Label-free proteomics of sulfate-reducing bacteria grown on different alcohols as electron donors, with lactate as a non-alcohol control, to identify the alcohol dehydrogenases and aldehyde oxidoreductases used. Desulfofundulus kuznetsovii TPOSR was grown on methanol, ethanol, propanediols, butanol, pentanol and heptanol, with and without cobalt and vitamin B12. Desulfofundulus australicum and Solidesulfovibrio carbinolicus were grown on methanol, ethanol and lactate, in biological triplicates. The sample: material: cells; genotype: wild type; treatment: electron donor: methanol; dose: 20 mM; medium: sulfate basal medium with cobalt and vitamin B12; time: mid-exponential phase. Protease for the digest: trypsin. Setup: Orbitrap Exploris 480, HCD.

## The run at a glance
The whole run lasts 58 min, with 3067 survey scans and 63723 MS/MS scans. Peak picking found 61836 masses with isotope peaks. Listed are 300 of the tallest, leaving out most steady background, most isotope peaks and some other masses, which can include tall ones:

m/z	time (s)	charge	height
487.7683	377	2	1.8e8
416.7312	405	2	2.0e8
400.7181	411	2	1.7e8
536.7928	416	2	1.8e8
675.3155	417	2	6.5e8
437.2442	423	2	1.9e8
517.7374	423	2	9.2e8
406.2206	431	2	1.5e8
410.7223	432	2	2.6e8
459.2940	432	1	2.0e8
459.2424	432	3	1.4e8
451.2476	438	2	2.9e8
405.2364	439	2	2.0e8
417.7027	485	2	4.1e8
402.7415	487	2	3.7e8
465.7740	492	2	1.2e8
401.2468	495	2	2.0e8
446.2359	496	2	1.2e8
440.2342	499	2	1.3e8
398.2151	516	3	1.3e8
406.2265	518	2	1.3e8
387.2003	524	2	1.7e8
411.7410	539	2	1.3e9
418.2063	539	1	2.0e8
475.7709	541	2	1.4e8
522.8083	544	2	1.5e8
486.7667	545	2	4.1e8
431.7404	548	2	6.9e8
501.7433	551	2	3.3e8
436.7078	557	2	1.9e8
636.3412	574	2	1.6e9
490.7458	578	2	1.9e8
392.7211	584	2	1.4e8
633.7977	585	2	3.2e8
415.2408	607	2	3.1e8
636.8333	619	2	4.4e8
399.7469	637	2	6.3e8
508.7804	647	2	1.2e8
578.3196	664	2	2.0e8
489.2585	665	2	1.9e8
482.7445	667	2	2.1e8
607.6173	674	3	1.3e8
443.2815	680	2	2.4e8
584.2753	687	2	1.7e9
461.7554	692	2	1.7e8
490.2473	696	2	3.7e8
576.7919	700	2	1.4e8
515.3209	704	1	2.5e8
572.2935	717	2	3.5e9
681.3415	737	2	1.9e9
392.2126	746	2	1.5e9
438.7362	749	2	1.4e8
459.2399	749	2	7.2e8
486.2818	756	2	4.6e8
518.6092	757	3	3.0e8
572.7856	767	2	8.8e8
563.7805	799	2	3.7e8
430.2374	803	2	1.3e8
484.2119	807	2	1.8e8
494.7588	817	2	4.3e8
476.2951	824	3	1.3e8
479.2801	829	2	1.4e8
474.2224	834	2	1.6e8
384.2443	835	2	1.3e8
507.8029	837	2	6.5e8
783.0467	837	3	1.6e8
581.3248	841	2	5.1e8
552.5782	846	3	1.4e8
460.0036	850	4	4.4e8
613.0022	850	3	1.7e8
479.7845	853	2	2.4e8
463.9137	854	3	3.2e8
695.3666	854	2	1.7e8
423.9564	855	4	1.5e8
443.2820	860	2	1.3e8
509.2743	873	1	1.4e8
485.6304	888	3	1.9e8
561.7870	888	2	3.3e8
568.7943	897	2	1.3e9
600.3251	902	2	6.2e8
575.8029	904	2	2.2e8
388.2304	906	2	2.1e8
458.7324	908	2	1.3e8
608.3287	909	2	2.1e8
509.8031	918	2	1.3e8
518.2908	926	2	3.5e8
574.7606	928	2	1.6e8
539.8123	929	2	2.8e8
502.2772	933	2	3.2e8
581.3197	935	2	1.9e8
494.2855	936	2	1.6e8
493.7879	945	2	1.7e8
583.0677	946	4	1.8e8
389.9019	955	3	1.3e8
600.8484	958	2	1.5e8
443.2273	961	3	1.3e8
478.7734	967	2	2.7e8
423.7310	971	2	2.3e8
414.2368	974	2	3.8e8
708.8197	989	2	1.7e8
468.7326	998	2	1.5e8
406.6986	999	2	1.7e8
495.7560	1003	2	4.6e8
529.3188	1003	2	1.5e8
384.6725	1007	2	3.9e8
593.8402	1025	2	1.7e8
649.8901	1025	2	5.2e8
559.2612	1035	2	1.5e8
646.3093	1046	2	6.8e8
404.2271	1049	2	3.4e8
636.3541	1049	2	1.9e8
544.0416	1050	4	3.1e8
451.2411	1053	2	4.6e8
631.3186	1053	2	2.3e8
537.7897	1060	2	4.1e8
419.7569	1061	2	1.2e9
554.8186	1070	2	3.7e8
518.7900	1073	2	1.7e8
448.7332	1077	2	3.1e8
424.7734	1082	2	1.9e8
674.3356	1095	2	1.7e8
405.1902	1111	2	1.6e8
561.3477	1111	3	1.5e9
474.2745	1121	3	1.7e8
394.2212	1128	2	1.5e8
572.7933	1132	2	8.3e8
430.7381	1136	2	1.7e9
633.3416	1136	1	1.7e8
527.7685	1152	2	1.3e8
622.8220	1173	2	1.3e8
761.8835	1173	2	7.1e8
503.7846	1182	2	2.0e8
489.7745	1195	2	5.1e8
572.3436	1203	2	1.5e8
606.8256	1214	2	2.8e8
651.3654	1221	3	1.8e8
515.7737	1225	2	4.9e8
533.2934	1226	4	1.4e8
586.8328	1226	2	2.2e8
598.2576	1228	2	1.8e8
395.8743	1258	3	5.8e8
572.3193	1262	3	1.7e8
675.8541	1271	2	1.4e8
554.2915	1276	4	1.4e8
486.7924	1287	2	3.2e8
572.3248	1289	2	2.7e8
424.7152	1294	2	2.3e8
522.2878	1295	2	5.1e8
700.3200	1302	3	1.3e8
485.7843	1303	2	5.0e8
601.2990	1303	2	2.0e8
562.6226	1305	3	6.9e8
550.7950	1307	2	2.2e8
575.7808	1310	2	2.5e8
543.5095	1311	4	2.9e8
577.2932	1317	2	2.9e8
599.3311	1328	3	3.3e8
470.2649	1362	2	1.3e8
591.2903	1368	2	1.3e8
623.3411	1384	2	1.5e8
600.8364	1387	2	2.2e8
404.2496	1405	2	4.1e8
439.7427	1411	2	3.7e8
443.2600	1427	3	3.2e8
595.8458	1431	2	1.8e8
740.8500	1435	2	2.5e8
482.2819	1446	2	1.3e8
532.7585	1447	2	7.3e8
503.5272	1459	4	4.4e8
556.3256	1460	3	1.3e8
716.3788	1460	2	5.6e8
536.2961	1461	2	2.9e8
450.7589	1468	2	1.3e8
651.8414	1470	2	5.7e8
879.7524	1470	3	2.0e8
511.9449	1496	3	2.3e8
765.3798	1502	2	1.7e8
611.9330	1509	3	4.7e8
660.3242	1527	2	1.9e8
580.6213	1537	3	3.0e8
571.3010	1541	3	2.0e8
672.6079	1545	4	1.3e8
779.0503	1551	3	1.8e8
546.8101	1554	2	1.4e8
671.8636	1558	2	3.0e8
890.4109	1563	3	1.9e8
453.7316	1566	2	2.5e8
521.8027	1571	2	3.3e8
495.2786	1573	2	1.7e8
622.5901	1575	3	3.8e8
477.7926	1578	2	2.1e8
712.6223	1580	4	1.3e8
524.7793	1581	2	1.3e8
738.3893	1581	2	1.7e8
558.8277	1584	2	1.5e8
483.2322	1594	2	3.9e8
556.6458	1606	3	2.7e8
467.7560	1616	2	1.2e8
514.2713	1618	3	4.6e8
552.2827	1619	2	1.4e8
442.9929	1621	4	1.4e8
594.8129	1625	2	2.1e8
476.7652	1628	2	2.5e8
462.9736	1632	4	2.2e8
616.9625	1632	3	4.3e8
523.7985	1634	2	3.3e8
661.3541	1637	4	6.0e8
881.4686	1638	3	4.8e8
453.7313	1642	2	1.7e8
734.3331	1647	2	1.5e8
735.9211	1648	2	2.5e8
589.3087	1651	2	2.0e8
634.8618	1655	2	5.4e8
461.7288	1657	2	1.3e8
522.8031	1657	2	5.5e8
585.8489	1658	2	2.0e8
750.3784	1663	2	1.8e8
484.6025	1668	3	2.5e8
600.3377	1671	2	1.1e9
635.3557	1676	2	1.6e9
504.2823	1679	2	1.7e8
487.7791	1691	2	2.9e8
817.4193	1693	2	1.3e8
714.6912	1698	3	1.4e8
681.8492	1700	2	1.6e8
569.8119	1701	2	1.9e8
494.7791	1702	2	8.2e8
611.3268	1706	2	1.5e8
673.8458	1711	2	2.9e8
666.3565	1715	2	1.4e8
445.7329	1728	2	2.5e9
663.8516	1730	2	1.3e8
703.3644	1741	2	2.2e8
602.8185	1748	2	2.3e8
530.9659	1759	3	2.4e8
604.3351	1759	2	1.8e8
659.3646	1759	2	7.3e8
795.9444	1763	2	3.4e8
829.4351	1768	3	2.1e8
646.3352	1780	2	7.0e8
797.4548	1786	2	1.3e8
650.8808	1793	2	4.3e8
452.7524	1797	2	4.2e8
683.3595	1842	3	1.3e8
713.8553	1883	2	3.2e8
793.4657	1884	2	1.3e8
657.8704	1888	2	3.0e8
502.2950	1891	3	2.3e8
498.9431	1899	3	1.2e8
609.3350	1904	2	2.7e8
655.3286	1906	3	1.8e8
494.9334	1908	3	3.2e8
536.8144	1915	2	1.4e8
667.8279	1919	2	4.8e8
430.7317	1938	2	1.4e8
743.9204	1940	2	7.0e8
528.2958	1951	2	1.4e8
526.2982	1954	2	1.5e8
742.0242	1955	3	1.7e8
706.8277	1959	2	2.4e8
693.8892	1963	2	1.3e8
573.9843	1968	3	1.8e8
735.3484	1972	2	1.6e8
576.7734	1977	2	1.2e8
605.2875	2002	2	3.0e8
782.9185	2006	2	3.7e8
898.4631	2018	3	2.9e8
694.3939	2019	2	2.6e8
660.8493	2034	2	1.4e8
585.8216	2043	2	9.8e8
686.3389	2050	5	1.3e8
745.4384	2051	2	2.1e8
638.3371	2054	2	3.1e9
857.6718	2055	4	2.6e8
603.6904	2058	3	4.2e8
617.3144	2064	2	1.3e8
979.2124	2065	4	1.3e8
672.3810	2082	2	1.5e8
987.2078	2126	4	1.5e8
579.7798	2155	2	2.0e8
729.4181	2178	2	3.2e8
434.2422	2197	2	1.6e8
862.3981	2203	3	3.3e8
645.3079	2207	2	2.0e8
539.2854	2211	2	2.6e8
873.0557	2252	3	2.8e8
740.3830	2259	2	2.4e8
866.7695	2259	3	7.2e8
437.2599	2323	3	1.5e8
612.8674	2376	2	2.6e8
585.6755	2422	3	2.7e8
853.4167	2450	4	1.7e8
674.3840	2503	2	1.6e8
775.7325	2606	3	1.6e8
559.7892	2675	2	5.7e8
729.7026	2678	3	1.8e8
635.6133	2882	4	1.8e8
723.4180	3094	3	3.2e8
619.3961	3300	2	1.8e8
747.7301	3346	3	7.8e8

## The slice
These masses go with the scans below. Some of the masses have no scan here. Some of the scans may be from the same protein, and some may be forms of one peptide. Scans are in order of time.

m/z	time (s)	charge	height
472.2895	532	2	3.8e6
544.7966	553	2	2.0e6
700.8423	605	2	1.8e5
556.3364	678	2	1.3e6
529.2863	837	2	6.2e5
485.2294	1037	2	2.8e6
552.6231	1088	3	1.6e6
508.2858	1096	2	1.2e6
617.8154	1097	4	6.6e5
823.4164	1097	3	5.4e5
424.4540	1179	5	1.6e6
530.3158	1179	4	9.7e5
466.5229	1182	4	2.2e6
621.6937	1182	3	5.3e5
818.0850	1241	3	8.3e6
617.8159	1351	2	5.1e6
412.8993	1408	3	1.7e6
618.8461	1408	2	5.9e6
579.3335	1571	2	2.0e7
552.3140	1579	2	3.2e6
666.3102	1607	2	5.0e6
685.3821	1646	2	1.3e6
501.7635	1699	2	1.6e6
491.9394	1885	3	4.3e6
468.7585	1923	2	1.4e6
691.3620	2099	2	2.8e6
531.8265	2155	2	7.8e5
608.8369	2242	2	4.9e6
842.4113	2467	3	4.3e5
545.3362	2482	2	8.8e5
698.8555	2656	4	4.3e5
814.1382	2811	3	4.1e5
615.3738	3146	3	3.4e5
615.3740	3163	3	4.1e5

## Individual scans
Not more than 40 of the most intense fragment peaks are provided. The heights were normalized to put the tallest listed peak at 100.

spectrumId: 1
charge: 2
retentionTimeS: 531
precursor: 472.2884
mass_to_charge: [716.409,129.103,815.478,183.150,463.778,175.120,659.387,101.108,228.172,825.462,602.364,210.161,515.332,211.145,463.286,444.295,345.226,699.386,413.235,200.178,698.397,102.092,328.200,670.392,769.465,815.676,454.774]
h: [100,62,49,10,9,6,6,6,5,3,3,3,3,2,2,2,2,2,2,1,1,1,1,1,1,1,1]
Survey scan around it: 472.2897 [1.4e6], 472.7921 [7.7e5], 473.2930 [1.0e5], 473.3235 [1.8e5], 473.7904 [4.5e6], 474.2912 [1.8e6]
Marked peaks: 101.108 is a1; 175.120 is y1; 200.178 is a2; 210.161 is b2-H2O; 211.145 is b2-NH3; 228.172 is b2; 328.200 is y3-NH3; 345.226 is y3; 444.295 is y4; 463.286 is precursor-H2O++; 463.778 is precursor-NH3++; 515.332 is y5; 602.364 is y6; 659.387 is y7; 670.392 is b8; 698.397 is y8-H2O; 699.386 is y8-NH3; 716.409 is y8; 769.465 is b9; 815.478 is y9
Best match: KVGGSAVAVR
Estimated confidence: confident, 99%

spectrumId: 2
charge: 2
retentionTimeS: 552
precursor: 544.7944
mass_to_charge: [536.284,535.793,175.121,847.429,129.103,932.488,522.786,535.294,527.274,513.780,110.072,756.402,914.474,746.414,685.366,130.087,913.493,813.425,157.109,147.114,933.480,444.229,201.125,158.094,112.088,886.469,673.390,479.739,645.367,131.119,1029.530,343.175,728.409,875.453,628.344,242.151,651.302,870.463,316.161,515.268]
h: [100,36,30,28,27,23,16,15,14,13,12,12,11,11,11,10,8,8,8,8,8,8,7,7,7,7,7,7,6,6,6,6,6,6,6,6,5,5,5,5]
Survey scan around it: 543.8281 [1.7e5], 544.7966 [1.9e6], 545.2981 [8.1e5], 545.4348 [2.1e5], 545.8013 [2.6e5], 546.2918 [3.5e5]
Marked peaks: 112.088 is R-NH3 immonium; 157.109 is y1-H2O; 158.094 is y1-NH3; 175.121 is y1; 242.151 is ALG internal; 316.161 is y3-NH3; 343.175 is b3; 444.229 is b4; 535.793 is precursor-H2O++; 536.284 is precursor-NH3++; 628.344 is b6; 645.367 is y7; 685.366 is b7; 728.409 is y8-H2O; 746.414 is y8; 756.402 is b8; 813.425 is b9; 875.453 is y9; 914.474 is b10; 932.488 is y10
Best match: RGETALGAGTR
Estimated confidence: confident, 99%

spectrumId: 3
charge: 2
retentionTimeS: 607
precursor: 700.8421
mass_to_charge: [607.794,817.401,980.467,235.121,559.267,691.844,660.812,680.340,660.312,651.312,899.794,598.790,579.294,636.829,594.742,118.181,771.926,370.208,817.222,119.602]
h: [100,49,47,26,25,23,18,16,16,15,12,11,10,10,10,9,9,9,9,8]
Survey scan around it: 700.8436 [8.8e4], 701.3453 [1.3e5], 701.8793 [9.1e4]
Marked peaks: 235.121 is PH internal; 559.267 is y9++; 579.294 is y5; 598.790 is y10-H2O++; 607.794 is y10++; 651.312 is y11++; 680.340 is y6; 691.844 is precursor-H2O++; 817.401 is y7; 980.467 is y8
Best match: VSPHYHTATMTR
Estimated confidence: confident, 99%

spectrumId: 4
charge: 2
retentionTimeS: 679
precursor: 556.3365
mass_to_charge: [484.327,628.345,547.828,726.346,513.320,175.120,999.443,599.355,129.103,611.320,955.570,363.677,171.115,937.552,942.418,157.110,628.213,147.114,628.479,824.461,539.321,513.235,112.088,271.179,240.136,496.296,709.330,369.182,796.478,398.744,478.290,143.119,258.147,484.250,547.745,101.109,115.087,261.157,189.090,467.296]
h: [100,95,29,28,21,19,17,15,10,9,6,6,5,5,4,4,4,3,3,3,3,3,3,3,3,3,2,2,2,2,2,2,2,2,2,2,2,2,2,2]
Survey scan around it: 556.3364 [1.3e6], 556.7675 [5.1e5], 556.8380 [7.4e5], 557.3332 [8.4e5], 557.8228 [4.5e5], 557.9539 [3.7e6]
Marked peaks: 101.109 is K immonium; 112.088 is R-NH3 immonium; 157.110 is y1-H2O; 175.120 is y1; 271.179 is y2-NH3; 467.296 is y4-NH3; 478.290 is y8++; 484.327 is y4; 496.296 is b4-NH3; 513.320 is b4; 547.828 is precursor-NH3++; 599.355 is y5; 611.320 is b5-NH3; 628.345 is b5; 824.461 is b7; 937.552 is b8; 955.570 is y8
Best match: RIKDDPVLR
Estimated confidence: confident, 99%

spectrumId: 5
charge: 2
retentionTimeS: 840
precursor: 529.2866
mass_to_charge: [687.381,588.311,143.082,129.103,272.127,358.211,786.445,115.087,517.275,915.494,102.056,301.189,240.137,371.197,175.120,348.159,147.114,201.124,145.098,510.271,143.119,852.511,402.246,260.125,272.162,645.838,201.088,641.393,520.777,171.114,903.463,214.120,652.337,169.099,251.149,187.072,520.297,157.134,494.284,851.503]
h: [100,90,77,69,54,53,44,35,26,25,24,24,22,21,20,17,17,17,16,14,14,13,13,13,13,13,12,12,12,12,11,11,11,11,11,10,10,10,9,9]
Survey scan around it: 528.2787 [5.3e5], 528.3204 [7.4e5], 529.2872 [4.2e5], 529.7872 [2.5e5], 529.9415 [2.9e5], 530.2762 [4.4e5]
Marked peaks: 102.056 is E immonium; 115.087 is a2; 143.082 is b2; 143.119 is VA-CO internal; 171.114 is VA internal; 175.120 is y1; 187.072 is AD internal; 201.088 is AE internal; 272.127 is b3; 371.197 is b4; 402.246 is y3; 517.275 is y4; 520.777 is precursor-NH3++; 588.311 is y5; 687.381 is y6; 786.445 is y7; 915.494 is y8
Best match: AAEVVADQVR
Estimated confidence: confident, 99%

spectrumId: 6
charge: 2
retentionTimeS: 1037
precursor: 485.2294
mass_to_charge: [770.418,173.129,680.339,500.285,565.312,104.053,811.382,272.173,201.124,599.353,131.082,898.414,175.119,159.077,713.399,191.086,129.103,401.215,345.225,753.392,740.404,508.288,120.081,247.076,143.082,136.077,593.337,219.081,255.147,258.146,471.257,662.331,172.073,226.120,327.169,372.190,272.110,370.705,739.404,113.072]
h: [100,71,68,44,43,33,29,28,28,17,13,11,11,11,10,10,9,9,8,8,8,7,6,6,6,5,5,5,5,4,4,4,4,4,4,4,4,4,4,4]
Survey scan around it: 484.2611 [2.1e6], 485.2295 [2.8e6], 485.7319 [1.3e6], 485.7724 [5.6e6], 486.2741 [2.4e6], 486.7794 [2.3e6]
Marked peaks: 104.053 is M immonium; 131.082 is a2; 136.077 is Y immonium; 159.077 is b2; 175.119 is y1; 272.110 is b3-H2O; 345.225 is y3; 508.288 is y4; 565.312 is y5; 662.331 is y6-H2O; 680.339 is y6; 811.382 is y7; 898.414 is y8
Best match: ASMDGYAVR
Estimated confidence: confident, 99%
Probably co-isolated: SLGNVVEPR [z=2] - 201.124 is b2; 258.146 is b3; 272.173 is y2; 372.190 is b4; 401.215 is y3; 471.257 is b5; 500.285 is y4; 599.353 is y5; 713.399 is y6; 770.418 is y7

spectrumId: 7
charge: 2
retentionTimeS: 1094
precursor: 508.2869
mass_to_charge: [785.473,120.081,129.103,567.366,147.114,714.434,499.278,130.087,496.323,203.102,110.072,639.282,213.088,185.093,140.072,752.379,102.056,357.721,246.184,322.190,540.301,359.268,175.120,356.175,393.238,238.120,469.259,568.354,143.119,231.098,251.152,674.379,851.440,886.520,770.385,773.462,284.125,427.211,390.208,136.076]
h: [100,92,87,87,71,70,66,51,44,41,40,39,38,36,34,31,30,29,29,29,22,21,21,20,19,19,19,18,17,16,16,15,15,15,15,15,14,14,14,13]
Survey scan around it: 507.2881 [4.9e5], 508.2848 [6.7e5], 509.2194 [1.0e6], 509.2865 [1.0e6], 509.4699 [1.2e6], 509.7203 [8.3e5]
Marked peaks: 102.056 is a1; 110.072 is H immonium; 120.081 is F immonium; 129.103 is y1-H2O; 130.087 is y1-NH3; 147.114 is y1; 203.102 is a2; 213.088 is b2-H2O; 231.098 is b2; 246.184 is y2; 251.152 is HI internal; 284.125 is b3-H2O; 322.190 is AHI internal; 356.175 is FAH internal; 357.721 is y6++; 359.268 is y3; 393.238 is y7++; 427.211 is AFAH internal; 469.259 is FAHI internal; 496.323 is y4; 499.278 is precursor-H2O++; 567.366 is y5; 714.434 is y6; 752.379 is b7-H2O; 770.385 is b7; 785.473 is y7; 851.440 is b8-H2O; 886.520 is y8
Best match: ETAFAHIVK
Estimated confidence: confident, 99%

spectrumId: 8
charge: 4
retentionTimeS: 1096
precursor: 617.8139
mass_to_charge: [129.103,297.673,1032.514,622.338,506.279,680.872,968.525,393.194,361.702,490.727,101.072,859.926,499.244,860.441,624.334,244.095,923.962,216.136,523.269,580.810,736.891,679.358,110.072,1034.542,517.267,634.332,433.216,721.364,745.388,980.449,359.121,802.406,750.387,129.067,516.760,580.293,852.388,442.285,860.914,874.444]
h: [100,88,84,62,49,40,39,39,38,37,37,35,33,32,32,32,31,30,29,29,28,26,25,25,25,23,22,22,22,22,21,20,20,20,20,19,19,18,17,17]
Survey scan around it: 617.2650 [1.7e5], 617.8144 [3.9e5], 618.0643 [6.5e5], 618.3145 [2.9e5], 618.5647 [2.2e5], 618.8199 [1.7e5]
Marked peaks: 101.072 is Q immonium; 110.072 is H immonium; 129.067 is GA internal; 216.136 is SK internal; 244.095 is DQ internal; 359.121 is DDQ internal; 393.194 is y3; 433.216 is b9++; 490.727 is b10++; 506.279 is y4; 516.760 is y9++; 523.269 is b5; 580.810 is y10++; 622.338 is b6; 624.334 is y11++; 634.332 is y5; 679.358 is b7; 680.872 is y12++; 721.364 is y6; 750.387 is b8; 802.406 is y14++; 859.926 is y15++; 874.444 is b17++; 923.962 is y17++; 968.525 is y9-CH4SO; 980.449 is b10; 1032.514 is y9
Best match: HKGEAVGADDQISKPDVSQLAM[Oxidation]R
Estimated confidence: confident, 99%

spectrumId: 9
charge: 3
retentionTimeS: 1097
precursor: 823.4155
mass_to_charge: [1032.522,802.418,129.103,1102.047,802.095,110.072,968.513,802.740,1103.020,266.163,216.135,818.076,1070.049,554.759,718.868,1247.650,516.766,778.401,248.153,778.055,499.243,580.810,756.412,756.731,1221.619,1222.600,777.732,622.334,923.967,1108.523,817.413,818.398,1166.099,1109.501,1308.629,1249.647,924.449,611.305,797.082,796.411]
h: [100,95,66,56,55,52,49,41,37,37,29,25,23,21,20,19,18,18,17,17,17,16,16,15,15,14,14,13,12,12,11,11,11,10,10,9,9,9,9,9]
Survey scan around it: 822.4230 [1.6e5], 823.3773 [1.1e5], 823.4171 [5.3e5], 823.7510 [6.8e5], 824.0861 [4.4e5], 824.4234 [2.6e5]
The same neutral mass as scan 8, in a different charge state and at about the same time. Shared peaks include that scan's b6, y9, y9++, y10++, y14++ and y17++.
Marked peaks: 110.072 is H immonium; 216.135 is SK internal; 248.153 is b2-H2O; 266.163 is b2; 516.766 is y9++; 554.759 is b11++; 580.810 is y10++; 611.305 is b12++; 622.334 is b6; 718.868 is b14++; 777.732 is y22+++; 802.418 is y14++; 817.413 is precursor-H2O+++; 923.967 is y17++; 1032.522 is y9; 1070.049 is y21-CH4SO++; 1102.047 is y21++; 1108.523 is b11; 1166.099 is y22++; 1247.650 is y11; 1308.629 is b13
Best match: HKGEAVGADDQISKPDVSQLAM[Oxidation]R
Estimated confidence: fairly confident, 90%

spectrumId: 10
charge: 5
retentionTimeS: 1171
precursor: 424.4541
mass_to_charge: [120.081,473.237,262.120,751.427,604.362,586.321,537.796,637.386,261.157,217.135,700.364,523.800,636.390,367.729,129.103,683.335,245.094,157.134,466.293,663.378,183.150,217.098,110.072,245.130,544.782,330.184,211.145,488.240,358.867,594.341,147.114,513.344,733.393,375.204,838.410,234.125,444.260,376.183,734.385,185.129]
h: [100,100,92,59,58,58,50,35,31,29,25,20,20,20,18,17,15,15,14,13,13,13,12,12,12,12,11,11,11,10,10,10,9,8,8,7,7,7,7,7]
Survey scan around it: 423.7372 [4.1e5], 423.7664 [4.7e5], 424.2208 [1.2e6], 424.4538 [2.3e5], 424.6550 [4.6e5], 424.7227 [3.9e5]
Marked peaks: 110.072 is H immonium; 120.081 is b2-NH3++; 129.103 is y1-H2O; 147.114 is y1; 358.867 is b9+++; 466.293 is y9++; 513.344 is y5; 537.796 is b9++; 594.341 is b10++
Best match: VRLEHRPGELPLAHPVLGK
Estimated confidence: tentative, 60%
Probably co-isolated: FNLPDNK [z=2] - 261.157 is y2; 262.120 is b2; 375.204 is b3; 376.183 is y3; 473.237 is y4; 586.321 is y5; 700.364 is y6

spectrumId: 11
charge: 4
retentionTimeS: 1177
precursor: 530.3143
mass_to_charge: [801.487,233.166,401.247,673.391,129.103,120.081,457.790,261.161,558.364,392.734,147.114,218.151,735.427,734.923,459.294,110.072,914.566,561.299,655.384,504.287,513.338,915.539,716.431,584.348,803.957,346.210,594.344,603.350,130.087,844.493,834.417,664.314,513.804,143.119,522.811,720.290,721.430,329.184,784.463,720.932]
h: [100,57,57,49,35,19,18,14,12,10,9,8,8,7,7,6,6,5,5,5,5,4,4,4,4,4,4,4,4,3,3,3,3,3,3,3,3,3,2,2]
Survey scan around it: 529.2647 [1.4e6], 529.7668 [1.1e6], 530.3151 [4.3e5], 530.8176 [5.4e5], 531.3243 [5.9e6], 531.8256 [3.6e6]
Marked peaks: 110.072 is H immonium; 129.103 is y1-H2O; 130.087 is y1-NH3; 147.114 is y1; 513.338 is y5; 594.344 is b10++; 655.384 is y13-H2O++; 721.430 is y7; 734.923 is b13++; 735.427 is b13++ isotope
Best match: VRLEHRPGELPLAHPVLGK
Estimated confidence: fairly confident, 90%

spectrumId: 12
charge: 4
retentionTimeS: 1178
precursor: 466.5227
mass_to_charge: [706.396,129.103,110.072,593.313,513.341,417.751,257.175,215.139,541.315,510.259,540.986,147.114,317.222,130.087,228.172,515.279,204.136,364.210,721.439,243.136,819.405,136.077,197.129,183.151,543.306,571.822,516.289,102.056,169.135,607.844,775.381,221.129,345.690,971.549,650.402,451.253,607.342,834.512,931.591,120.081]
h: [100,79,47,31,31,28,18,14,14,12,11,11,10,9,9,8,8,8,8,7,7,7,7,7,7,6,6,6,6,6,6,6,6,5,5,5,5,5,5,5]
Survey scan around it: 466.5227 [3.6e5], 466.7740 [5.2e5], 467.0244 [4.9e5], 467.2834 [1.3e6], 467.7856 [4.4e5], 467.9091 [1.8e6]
Relative to scan 11, this peptide measures about 255.17 Da lighter. Recurring here: scan 11's y1, y5 and y7. Shifted by that mass, divided by the ion's charge: scan 11's b13++ to 607.342 (b11++ here).
Marked peaks: 102.056 is E immonium; 110.072 is H immonium; 129.103 is y1-H2O; 130.087 is y1-NH3; 147.114 is y1; 204.136 is y2; 215.139 is a2; 243.136 is b2; 257.175 is y5++; 317.222 is y3; 345.690 is b6++; 513.341 is y5; 515.279 is b9++; 516.289 is b14+++; 540.986 is y15+++; 541.315 is y15+++ isotope; 571.822 is b10++; 607.342 is b11++; 607.844 is b11++ isotope; 650.402 is y6; 721.439 is y7; 819.405 is b7
Best match: LEHRPGELPLAHPVLGK
Estimated confidence: confident, 99%

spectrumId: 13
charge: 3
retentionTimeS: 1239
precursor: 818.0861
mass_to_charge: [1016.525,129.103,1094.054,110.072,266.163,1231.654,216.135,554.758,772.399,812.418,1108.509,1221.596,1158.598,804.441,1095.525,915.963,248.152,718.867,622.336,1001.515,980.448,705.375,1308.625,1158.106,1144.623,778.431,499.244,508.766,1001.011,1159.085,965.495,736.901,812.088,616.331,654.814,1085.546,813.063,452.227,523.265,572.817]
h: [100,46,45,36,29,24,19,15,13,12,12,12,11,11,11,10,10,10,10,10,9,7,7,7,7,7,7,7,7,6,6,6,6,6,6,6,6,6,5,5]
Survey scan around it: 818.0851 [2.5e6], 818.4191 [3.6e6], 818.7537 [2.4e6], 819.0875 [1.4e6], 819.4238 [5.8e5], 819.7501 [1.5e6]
Relative to scan 9, this peptide measures about 15.99 Da lighter. Shared peaks include that scan's b2, b6, b11, b11++, b13 and b14++. Shifted by that mass, divided by the ion's charge: that scan's y9 to 1016.525, y9++ to 508.766, y10++ to 572.817, y11 to 1231.654, y17++ to 915.963.
Marked peaks: 110.072 is H immonium; 216.135 is SK internal; 248.152 is b2-H2O; 266.163 is b2; 452.227 is b4; 508.766 is y9++; 523.265 is b5; 554.758 is b11++; 572.817 is y10++; 616.331 is y11++; 622.336 is b6; 654.814 is b13++; 705.375 is y6; 718.867 is b14++; 736.901 is y13++; 772.399 is y22+++; 804.441 is y7; 812.088 is precursor-H2O+++; 812.418 is precursor-H2O+++ isotope; 915.963 is y17++; 965.495 is y18++; 980.448 is b10; 1001.011 is y19++; 1001.515 is y19++ isotope; 1016.525 is y9; 1094.054 is y21++; 1108.509 is b11; 1144.623 is y10; 1221.596 is b12; 1231.654 is y11; 1308.625 is b13
Best match: HKGEAVGADDQISKPDVSQLAMR
Estimated confidence: confident, 99%

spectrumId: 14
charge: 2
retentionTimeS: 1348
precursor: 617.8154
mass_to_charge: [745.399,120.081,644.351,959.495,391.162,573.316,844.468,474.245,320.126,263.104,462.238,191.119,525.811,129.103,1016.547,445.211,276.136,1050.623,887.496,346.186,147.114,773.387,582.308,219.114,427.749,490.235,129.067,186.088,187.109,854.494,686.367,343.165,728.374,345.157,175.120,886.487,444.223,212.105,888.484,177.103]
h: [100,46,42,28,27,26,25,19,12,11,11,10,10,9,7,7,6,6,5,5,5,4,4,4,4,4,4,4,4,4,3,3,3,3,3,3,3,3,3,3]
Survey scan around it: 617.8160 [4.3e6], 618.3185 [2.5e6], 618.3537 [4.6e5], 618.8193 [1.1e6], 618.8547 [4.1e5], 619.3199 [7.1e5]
Marked peaks: 120.081 is F immonium; 129.067 is b2; 175.120 is y1; 263.104 is FD internal; 276.136 is b3; 320.126 is GFD internal; 346.186 is y3; 391.162 is b4; 462.238 is a5; 474.245 is y4; 490.235 is b5; 573.316 is y5; 644.351 is y6; 728.374 is y7-NH3; 745.399 is y7; 844.468 is y8; 959.495 is y9
Best match: AGFDVTAVQNGR
Estimated confidence: confident, 99%

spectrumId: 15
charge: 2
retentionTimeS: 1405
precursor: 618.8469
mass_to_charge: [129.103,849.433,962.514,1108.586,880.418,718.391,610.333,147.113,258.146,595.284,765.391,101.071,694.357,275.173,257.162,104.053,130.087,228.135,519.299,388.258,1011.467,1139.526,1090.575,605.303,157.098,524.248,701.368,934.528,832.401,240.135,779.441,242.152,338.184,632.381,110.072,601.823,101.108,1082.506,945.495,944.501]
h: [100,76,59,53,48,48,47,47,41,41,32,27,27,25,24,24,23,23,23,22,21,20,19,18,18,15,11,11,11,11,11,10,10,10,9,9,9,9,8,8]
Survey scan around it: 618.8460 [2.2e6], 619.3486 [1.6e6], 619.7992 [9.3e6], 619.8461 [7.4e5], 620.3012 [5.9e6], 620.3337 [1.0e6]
Marked peaks: 101.071 is Q immonium; 101.108 is a1; 104.053 is M immonium; 129.103 is y1-H2O; 130.087 is y1-NH3; 147.113 is y1; 242.152 is LQ internal; 257.162 is y2-H2O; 258.146 is y2-NH3; 275.173 is y2; 388.258 is y3; 519.299 is y4; 605.303 is b6; 610.333 is precursor-NH3++; 632.381 is y5; 701.368 is b7-NH3; 718.391 is b7; 832.401 is b8-NH3; 849.433 is b8; 934.528 is a9; 944.501 is b9-H2O; 945.495 is b9-NH3; 962.514 is b9; 1090.575 is b10; 1108.586 is y10
Best match: KGGNTFLMLQK
Estimated confidence: confident, 99%
Probably co-isolated: VGAMDAVAGEYR [z=2] - 157.098 is b2; 228.135 is b3; 338.184 is y2; 524.248 is y4; 595.284 is y5; 694.357 is y6; 765.391 is y7; 880.418 is y8; 1139.526 is y11

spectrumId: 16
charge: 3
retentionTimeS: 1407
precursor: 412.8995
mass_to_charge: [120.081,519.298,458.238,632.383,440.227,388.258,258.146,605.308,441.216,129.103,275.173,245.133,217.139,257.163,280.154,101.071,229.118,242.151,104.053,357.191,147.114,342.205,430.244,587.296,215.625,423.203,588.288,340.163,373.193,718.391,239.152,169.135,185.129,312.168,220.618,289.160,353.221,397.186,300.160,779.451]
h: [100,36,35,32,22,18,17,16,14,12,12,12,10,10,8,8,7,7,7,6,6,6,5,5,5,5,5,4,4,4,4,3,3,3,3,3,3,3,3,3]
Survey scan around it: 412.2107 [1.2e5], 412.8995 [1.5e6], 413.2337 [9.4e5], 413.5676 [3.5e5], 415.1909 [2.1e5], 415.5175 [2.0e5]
The same neutral mass as scan 15, at another charge and at about the same time. Recurring here: scan 15's b6, b7, y1, y2, y3, y4 and y5.
Marked peaks: 101.071 is Q immonium; 104.053 is M immonium; 120.081 is F immonium; 129.103 is y1-H2O; 147.114 is y1; 217.139 is LM-CO internal; 220.618 is b5-H2O++; 242.151 is LQ internal; 245.133 is LM internal; 257.163 is y2-H2O; 258.146 is y2-NH3; 275.173 is y2; 340.163 is b4-NH3; 357.191 is b4; 373.193 is MLQ internal; 388.258 is y3; 430.244 is a5; 440.227 is b5-H2O; 441.216 is b5-NH3; 458.238 is b5; 519.298 is y4; 587.296 is b6-H2O; 605.308 is b6; 632.383 is y5; 718.391 is b7; 779.451 is y6
Best match: KGGNTFLMLQK
Estimated confidence: confident, 99%

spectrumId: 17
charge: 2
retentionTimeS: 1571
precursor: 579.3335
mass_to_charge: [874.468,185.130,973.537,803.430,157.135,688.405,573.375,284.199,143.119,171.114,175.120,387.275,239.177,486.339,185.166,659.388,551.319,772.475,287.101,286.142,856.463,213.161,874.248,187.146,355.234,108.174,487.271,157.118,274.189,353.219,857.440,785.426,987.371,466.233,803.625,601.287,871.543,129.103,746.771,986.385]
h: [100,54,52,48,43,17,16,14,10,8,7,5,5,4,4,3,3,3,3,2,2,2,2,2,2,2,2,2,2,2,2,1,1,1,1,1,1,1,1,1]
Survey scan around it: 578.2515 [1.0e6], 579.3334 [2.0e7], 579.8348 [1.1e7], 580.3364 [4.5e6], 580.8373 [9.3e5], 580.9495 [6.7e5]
Marked peaks: 143.119 is VA-CO internal; 157.135 is a2; 171.114 is VA internal; 175.120 is y1; 185.130 is b2; 185.166 is LV-CO internal; 213.161 is LV internal; 274.189 is y2; 284.199 is b3; 286.142 is VAD internal; 355.234 is b4; 387.275 is y3; 486.339 is y4; 487.271 is y9++; 573.375 is y5; 688.405 is y6; 785.426 is y7-H2O; 803.430 is y7; 856.463 is y8-H2O; 857.440 is y8-NH3; 874.468 is y8; 973.537 is y9
Best match: ALVADDSVLVR
Estimated confidence: confident, 99%

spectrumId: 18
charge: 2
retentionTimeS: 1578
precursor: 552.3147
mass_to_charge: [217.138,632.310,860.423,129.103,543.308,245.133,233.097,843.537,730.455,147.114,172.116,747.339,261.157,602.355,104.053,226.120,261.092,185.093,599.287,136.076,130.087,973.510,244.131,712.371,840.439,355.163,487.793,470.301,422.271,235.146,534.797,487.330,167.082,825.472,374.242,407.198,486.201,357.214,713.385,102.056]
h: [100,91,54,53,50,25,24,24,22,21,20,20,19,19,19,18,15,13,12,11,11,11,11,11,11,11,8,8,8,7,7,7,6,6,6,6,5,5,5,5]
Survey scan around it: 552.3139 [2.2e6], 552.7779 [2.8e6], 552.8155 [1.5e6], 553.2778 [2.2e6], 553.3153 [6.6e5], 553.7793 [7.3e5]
Marked peaks: 102.056 is a1; 104.053 is M immonium; 129.103 is y1-H2O; 130.087 is y1-NH3; 147.114 is y1; 233.097 is a2; 244.131 is y2-NH3; 261.092 is b2; 261.157 is y2; 357.214 is y3-NH3; 374.242 is y3; 422.271 is y7++; 470.301 is y4-NH3; 487.330 is y4; 487.793 is y8++; 543.308 is precursor-H2O++; 599.287 is b5-H2O; 602.355 is y5; 712.371 is b6-H2O; 730.455 is y6; 843.537 is y7
Best match: EMLKDLLNK
Estimated confidence: confident, 99%

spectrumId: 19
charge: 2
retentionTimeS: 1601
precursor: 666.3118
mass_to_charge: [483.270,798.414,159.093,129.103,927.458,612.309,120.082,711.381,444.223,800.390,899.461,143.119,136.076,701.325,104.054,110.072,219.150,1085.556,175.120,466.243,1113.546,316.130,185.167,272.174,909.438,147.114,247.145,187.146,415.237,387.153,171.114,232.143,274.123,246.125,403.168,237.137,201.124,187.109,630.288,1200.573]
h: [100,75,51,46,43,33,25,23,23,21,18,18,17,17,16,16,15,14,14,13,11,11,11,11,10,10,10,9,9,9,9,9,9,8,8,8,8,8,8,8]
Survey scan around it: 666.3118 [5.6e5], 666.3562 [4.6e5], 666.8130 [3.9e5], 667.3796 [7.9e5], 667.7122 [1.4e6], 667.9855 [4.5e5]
Marked peaks: 104.054 is M immonium; 159.093 is W immonium; 175.120 is y1; 187.109 is SV internal; 316.130 is WE internal; 387.153 is b3-H2O; 466.243 is y4-NH3; 483.270 is y4; 612.309 is y5; 711.381 is y6; 798.414 is y7; 927.458 is y8; 1113.546 is y9; 1200.573 is y10
Best match: MSWESVEPPNR
Estimated confidence: confident, 99%

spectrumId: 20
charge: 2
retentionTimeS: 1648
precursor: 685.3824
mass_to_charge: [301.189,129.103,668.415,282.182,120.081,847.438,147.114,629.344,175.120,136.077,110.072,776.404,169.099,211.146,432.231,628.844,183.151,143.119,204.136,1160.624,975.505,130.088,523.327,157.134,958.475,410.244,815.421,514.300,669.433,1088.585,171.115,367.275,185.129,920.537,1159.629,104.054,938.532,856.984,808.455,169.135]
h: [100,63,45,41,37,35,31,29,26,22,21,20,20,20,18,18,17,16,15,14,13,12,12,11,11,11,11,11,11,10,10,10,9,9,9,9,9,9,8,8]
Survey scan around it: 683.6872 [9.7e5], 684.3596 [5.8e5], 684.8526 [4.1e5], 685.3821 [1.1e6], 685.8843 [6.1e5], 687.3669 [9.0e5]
Marked peaks: 104.054 is M immonium; 129.103 is y1-H2O; 130.088 is y1-NH3; 147.114 is y1; 157.134 is AL-CO internal; 169.099 is PA internal; 183.151 is a2; 185.129 is AL internal; 204.136 is y2; 211.146 is b2; 282.182 is b3; 301.189 is y3; 410.244 is PALQ internal; 432.231 is y4; 523.327 is b5; 628.844 is y13++; 776.404 is y8; 847.438 is y9; 920.537 is b10-H2O; 938.532 is b10; 958.475 is y10-NH3; 975.505 is y10; 1088.585 is y11; 1159.629 is y12
Best match: LPALQAGSSIMPGK
Estimated confidence: confident, 99%

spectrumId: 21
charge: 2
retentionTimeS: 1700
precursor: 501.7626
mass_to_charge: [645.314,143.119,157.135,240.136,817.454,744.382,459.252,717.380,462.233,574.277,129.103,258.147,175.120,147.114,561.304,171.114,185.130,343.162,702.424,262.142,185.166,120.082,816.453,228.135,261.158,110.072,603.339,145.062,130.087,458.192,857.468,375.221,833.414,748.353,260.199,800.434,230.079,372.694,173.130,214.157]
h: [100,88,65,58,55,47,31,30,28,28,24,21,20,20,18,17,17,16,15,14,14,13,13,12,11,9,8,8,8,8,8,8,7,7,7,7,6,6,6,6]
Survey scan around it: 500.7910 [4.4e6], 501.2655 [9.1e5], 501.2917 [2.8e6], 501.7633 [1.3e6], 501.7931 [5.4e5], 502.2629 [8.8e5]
Marked peaks: 129.103 is y1-H2O; 130.087 is y1-NH3; 145.062 is a2; 147.114 is y1; 258.147 is a3; 262.142 is y2; 375.221 is y3; 603.339 is y5; 717.380 is y6
Best match: DGLNDLIDK
Estimated confidence: fairly confident, 90%

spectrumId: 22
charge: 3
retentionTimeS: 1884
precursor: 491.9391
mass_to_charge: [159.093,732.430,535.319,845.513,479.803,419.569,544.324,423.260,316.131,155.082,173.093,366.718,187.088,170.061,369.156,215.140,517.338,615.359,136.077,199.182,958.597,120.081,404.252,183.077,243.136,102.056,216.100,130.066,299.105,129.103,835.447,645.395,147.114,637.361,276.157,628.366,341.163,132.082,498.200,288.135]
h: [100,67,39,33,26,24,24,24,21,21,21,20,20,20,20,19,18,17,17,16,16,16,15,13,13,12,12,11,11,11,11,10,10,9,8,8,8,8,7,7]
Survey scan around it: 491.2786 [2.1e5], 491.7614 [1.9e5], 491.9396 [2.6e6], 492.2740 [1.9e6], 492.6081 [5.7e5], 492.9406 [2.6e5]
Marked peaks: 102.056 is a1; 129.103 is y1-H2O; 147.114 is y1; 159.093 is W immonium; 173.093 is a2; 183.077 is b2-H2O; 215.140 is EL-CO internal; 216.100 is SQ internal; 243.136 is EL internal; 276.157 is y2; 288.135 is WE-CO internal; 316.131 is WE internal; 366.718 is y6++; 369.156 is b3-H2O; 404.252 is y3; 423.260 is y7++; 479.803 is y8++; 498.200 is b4-H2O; 517.338 is y4; 535.319 is y9-H2O++; 544.324 is y9++; 628.366 is y5-NH3; 637.361 is y10++; 645.395 is y5; 732.430 is y6; 845.513 is y7; 958.597 is y8
Best match: EAWELLSQIKEK
Estimated confidence: confident, 99%

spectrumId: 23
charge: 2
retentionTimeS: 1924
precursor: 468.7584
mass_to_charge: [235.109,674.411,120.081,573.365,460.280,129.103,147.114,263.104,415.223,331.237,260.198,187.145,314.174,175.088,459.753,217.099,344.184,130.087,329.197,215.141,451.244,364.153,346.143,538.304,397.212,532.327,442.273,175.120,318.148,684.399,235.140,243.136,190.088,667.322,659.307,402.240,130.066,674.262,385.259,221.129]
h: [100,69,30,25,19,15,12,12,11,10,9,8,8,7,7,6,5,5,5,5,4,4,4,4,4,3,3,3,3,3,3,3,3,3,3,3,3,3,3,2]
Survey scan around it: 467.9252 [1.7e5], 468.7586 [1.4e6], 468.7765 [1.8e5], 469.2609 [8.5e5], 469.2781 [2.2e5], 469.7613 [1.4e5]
Marked peaks: 120.081 is F immonium; 129.103 is y1-H2O; 130.087 is y1-NH3; 147.114 is y1; 187.145 is TL-CO internal; 215.141 is TL internal; 235.109 is a2; 243.136 is LE internal; 260.198 is y2; 263.104 is b2; 314.174 is LEA internal; 329.197 is y6-NH3++; 331.237 is y3; 344.184 is TLE internal; 346.143 is b3-H2O; 364.153 is b3; 402.240 is y7-H2O++; 415.223 is TLEA internal; 442.273 is y4-H2O; 459.753 is precursor-H2O++; 460.280 is y4; 573.365 is y5; 659.307 is b6-H2O; 674.411 is y6
Best match: DFTLEALK
Estimated confidence: confident, 99%

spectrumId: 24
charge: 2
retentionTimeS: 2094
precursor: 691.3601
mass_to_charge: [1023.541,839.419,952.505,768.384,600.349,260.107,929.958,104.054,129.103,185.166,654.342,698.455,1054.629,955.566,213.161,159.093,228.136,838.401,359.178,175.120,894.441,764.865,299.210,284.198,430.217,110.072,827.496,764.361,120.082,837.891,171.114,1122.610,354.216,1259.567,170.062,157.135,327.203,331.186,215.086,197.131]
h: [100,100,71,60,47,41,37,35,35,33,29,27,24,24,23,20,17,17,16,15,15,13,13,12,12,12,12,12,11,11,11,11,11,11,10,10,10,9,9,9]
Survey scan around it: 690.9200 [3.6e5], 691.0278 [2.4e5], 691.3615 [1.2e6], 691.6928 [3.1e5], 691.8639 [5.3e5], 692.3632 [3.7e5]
Marked peaks: 104.054 is M immonium; 120.082 is F immonium; 175.120 is y1; 260.107 is b3; 284.198 is VAL internal; 359.178 is b4; 430.217 is b5; 654.342 is y6; 768.384 is y7; 839.419 is y8; 952.505 is y9; 1023.541 is y10; 1122.610 is y11
Best match: AGMVALANGGFFAR
Estimated confidence: confident, 99%
Probably co-isolated: GLGVVQEPLSIIR [z=2] - 171.114 is b2; 228.136 is b3; 327.203 is b4; 698.455 is y6; 955.566 is y8; 1054.629 is y9

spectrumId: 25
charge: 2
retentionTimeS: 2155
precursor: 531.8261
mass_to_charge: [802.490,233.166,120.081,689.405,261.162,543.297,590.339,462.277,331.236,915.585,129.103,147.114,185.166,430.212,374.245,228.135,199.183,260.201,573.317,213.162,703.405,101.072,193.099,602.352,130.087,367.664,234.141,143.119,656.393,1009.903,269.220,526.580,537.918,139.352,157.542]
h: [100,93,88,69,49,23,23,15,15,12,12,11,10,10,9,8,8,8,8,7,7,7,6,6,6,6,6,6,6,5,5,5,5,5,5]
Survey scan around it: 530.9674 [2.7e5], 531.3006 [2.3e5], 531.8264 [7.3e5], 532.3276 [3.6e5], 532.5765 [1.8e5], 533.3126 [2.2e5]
Marked peaks: 101.072 is Q immonium; 120.081 is F immonium; 129.103 is y1-H2O; 130.087 is y1-NH3; 147.114 is y1; 185.166 is IV-CO internal; 213.162 is IV internal; 228.135 is VQ internal; 233.166 is a2; 260.201 is y2; 261.162 is b2; 331.236 is y3; 374.245 is b3; 430.212 is VQMA internal; 462.277 is y4; 573.317 is y5-NH3; 590.339 is y5; 689.405 is y6; 802.490 is y7; 915.585 is y8
Best match: FLIVQMAIK
Estimated confidence: confident, 99%

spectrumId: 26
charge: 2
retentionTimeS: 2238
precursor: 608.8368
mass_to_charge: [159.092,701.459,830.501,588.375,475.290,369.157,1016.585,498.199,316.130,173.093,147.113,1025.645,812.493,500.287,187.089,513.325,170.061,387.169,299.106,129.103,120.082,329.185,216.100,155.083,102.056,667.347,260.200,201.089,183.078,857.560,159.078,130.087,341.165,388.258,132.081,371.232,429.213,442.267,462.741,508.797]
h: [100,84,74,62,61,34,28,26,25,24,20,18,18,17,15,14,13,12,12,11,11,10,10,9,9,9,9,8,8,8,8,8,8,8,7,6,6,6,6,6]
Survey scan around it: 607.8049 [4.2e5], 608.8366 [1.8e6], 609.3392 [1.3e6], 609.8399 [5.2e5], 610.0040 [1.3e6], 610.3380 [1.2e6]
Against scan 22, the neutral mass is about 257.14 Da lighter. The peaks in common include scan 22's y1. Moved by the same mass: scan 22's y4 to 260.200 (y2 here), y5 to 388.258 (y3 here), y6 to 475.290 (y4 here), y7 to 588.375 (y5 here), y8 to 701.459 (y6 here).
Marked peaks: 102.056 is a1; 129.103 is y1-H2O; 130.087 is y1-NH3; 147.113 is y1; 159.092 is W immonium; 173.093 is a2; 183.078 is b2-H2O; 201.089 is b2; 216.100 is SQ internal; 260.200 is y2; 316.130 is WE internal; 329.185 is LSQ internal; 369.157 is b3-H2O; 371.232 is y3-NH3; 387.169 is b3; 388.258 is y3; 429.213 is WEL internal; 442.267 is LLSQ internal; 475.290 is y4; 498.199 is b4-H2O; 500.287 is y8-NH3++; 508.797 is y8++; 588.375 is y5; 701.459 is y6; 812.493 is y7-H2O; 830.501 is y7; 1016.585 is y8
Best match: EAWELLSQIK
Estimated confidence: confident, 99%

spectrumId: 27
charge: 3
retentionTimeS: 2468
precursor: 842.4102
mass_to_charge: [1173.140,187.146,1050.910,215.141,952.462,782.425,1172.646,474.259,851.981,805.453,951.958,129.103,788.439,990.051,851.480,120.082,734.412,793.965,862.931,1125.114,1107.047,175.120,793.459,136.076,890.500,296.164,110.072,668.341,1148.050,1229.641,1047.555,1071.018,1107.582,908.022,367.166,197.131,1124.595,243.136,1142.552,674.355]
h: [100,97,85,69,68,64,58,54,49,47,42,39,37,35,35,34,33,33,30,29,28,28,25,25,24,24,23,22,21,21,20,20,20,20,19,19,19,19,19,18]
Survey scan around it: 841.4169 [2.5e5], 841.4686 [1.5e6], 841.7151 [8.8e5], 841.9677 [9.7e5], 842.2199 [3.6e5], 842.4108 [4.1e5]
Marked peaks: 120.082 is F immonium; 129.103 is y1-H2O; 215.141 is a2; 243.136 is b2; 296.164 is b3-H2O; 474.259 is y4; 734.412 is y6; 862.931 is y16++; 890.500 is y8; 1071.018 is y20++
Best match: EIAAGEVMPADSIEEAGVFLPETK with a sodium ion in place of a proton (+21.982 Da); the site is not settled
Estimated confidence: tentative, 40%

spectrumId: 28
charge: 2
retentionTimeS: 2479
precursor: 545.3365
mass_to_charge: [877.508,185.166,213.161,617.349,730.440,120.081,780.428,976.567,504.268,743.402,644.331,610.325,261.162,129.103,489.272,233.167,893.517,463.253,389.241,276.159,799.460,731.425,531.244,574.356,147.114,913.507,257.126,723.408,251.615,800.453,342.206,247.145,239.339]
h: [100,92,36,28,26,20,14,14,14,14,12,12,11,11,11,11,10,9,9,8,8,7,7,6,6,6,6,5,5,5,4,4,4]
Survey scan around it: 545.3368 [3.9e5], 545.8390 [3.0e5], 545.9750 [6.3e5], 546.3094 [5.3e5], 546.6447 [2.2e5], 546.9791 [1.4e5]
Marked peaks: 120.081 is F immonium; 129.103 is y1-H2O; 147.114 is y1; 185.166 is a2; 213.161 is b2; 233.167 is FL-CO internal; 247.145 is VF internal; 261.162 is FL internal; 276.159 is y2; 342.206 is LLD internal; 389.241 is y3; 489.272 is FLLD internal; 504.268 is y4; 617.349 is y5; 730.440 is y6; 877.508 is y7; 976.567 is y8
Best match: IVFLLDLEK
Estimated confidence: confident, 99%
Probably co-isolated: DKATDIVIGLFAGTSK [z=3] - 463.253 is y5; 531.244 is b5; 610.325 is y6; 644.331 is b6; 723.408 is y7; 743.402 is b7; 780.428 is y8; 893.517 is y9; 913.507 is b9

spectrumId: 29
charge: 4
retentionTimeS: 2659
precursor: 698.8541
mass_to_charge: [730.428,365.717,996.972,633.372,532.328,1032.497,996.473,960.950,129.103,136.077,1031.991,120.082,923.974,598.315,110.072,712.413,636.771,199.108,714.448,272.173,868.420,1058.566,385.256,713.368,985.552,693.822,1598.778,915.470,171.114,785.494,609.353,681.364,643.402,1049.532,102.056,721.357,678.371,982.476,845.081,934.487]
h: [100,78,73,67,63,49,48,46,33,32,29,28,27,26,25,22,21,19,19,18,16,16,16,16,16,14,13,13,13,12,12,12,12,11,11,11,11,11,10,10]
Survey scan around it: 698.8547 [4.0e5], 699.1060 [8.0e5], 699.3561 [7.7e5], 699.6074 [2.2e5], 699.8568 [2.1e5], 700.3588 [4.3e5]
Marked peaks: none
Best match: not identified

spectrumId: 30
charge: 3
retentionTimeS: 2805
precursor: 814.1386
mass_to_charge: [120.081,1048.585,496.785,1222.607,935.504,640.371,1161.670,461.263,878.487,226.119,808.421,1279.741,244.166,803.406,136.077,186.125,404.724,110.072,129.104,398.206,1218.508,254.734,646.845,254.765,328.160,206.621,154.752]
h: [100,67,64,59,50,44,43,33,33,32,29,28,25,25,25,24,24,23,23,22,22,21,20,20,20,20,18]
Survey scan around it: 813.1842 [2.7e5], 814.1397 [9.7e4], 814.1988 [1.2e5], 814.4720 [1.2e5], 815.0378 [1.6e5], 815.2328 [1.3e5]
Marked peaks: 110.072 is H immonium; 129.104 is y1-H2O; 244.166 is y2; 640.371 is y12++; 878.487 is b9; 935.504 is b10; 1048.585 is b11; 1161.670 is b12; 1279.741 is y12
Best match: SLAAHLDAVGLLPQAEAAELLLPK
Estimated confidence: tentative, 60%

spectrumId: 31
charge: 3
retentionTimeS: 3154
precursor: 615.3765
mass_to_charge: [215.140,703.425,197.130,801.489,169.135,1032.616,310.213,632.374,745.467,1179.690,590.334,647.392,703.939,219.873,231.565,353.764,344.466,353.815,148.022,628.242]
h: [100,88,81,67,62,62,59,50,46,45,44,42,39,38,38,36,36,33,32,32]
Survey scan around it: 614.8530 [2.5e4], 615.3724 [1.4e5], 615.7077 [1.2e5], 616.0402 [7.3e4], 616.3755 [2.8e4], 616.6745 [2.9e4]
Marked peaks: 169.135 is PV-CO internal; 197.130 is PV internal; 215.140 is a2; 310.213 is LPV internal; 590.334 is y10++; 632.374 is y5; 703.425 is y12++; 745.467 is y6; 801.489 is y14++; 1032.616 is y9; 1179.690 is y10
Best match: ELPVILFSSLITDKLR
Estimated confidence: fairly confident, 90%

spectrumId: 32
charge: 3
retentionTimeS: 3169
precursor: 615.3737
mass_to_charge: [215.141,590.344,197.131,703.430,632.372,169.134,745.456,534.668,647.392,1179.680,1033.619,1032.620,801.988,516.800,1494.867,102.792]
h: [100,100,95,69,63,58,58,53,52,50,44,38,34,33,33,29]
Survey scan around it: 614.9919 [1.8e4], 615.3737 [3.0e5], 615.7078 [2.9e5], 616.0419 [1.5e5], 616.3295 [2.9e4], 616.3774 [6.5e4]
The same precursor as scan 31 and at about the same time. Shared peaks include scan 31's y5, y6, y9, y10, y10++ and y12++.
Marked peaks: 169.134 is PV-CO internal; 197.131 is PV internal; 215.141 is a2; 516.800 is y9++; 590.344 is y10++; 632.372 is y5; 703.430 is y12++; 745.456 is y6; 1032.620 is y9; 1033.619 is y9 isotope; 1179.680 is y10
Best match: ELPVILFSSLITDKLR
Estimated confidence: fairly confident, 90%

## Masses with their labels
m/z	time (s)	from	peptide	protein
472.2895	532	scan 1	KVGGSAVAVR	Flavodoxin family protein (A0A4V0YR44)
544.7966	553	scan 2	RGETALGAGTR	Molybdopterin molybdenumtransferase (A0A4P6HT03)
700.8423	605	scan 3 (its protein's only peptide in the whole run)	VSPHYHTATMTR	Formate dehydrogenase subunit alpha (A0A4P6HLK1) (rests on one peptide)
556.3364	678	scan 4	RIKDDPVLR	Chemotaxis protein CheV (A0A4P6HLS9)
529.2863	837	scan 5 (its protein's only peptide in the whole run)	AAEVVADQVR	ssb (rests on one peptide)
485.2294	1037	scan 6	ASMDGYAVR	Molybdopterin molybdenumtransferase (A0A4P6HT03)
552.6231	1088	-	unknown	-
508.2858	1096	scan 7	ETAFAHIVK	Aspartate ammonia-lyase (A0A4P6HFI7)
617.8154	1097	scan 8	HKGEAVGADDQISKPDVSQLAM[Oxidation]R	Chemotaxis protein CheV (A0A4P6HLS9)
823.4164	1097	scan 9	HKGEAVGADDQISKPDVSQLAM[Oxidation]R	Chemotaxis protein CheV (A0A4P6HLS9)
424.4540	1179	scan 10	VRLEHRPGELPLAHPVLGK (uncertain)	Molybdopterin molybdenumtransferase (A0A4P6HT03), if the peptide is right
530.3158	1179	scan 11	VRLEHRPGELPLAHPVLGK	Molybdopterin molybdenumtransferase (A0A4P6HT03)
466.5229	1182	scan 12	LEHRPGELPLAHPVLGK	Molybdopterin molybdenumtransferase (A0A4P6HT03)
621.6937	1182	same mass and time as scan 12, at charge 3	LEHRPGELPLAHPVLGK	Molybdopterin molybdenumtransferase (A0A4P6HT03)
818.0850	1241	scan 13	HKGEAVGADDQISKPDVSQLAMR	Chemotaxis protein CheV (A0A4P6HLS9)
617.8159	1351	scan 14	AGFDVTAVQNGR	Chemotaxis protein CheV (A0A4P6HLS9)
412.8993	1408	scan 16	KGGNTFLMLQK	Flavodoxin family protein (A0A4V0YR44)
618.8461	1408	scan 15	KGGNTFLMLQK	Flavodoxin family protein (A0A4V0YR44)
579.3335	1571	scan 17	ALVADDSVLVR	Chemotaxis protein CheV (A0A4P6HLS9)
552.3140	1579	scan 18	EMLKDLLNK	Chemotaxis protein CheV (A0A4P6HLS9)
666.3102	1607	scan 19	MSWESVEPPNR	Chemotaxis protein CheV (A0A4P6HLS9)
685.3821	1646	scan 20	LPALQAGSSIMPGK	Aspartate ammonia-lyase (A0A4P6HFI7)
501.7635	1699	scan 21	DGLNDLIDK	Flavodoxin family protein (A0A4V0YR44)
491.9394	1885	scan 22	EAWELLSQIKEK	Chemotaxis protein CheV (A0A4P6HLS9)
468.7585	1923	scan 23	DFTLEALK	Molybdopterin molybdenumtransferase (A0A4P6HT03)
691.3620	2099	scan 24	AGMVALANGGFFAR	Flavodoxin family protein (A0A4V0YR44)
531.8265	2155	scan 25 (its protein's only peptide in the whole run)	FLIVQMAIK	rpoZ (rests on one peptide)
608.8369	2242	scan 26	EAWELLSQIK	Chemotaxis protein CheV (A0A4P6HLS9)
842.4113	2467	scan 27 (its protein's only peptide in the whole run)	EIAAGEVMPADSIEEAGVFLPETK, carrying a sodium ion in place of a proton (+21.982 Da) at an undetermined site (only a guess)	rpoZ, if the peptide is right (rests on one peptide)
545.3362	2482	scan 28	IVFLLDLEK	Chemotaxis protein CheV (A0A4P6HLS9)
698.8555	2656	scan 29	unknown	-
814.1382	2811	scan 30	SLAAHLDAVGLLPQAEAAELLLPK (uncertain)	Aspartate ammonia-lyase (A0A4P6HFI7), if the peptide is right
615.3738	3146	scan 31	ELPVILFSSLITDKLR	Chemotaxis protein CheV (A0A4P6HLS9)
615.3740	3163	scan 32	ELPVILFSSLITDKLR	Chemotaxis protein CheV (A0A4P6HLS9)

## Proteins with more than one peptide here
- Scans 1, 15, 16, 21 and 24: 4 peptides of Flavodoxin family protein (C3Y92_15260, A0A4V0YR44, Solidesulfovibrio carbinolicus). These scans cover residues 12-22, 66-74 and 103-126 of its 191 residues.
- Scans 2, 6, 11, 12 and 23: 5 peptides of Molybdopterin molybdenumtransferase (C3Y92_15510, A0A4P6HT03, Solidesulfovibrio carbinolicus). These scans cover residues 55-63, 150-160, 264-271 and 359-377 of its 411 residues. Scan 10 may belong here too.
- Scans 4, 8, 9, 13, 14, 17, 18, 19, 22, 26, 28, 31 and 32: 10 peptides of Chemotaxis protein CheV (C3Y92_12325, A0A4P6HLS9, Solidesulfovibrio carbinolicus). These scans cover residues 127-137, 157-165, 192-235 and 267-314 of its 329 residues.
- Scans 7 and 20: 2 peptides of Aspartate ammonia-lyase (C3Y92_00845, A0A4P6HFI7, Solidesulfovibrio carbinolicus). These scans cover residues 171-179 and 307-320 of its 493 residues. Scan 30 may belong here too.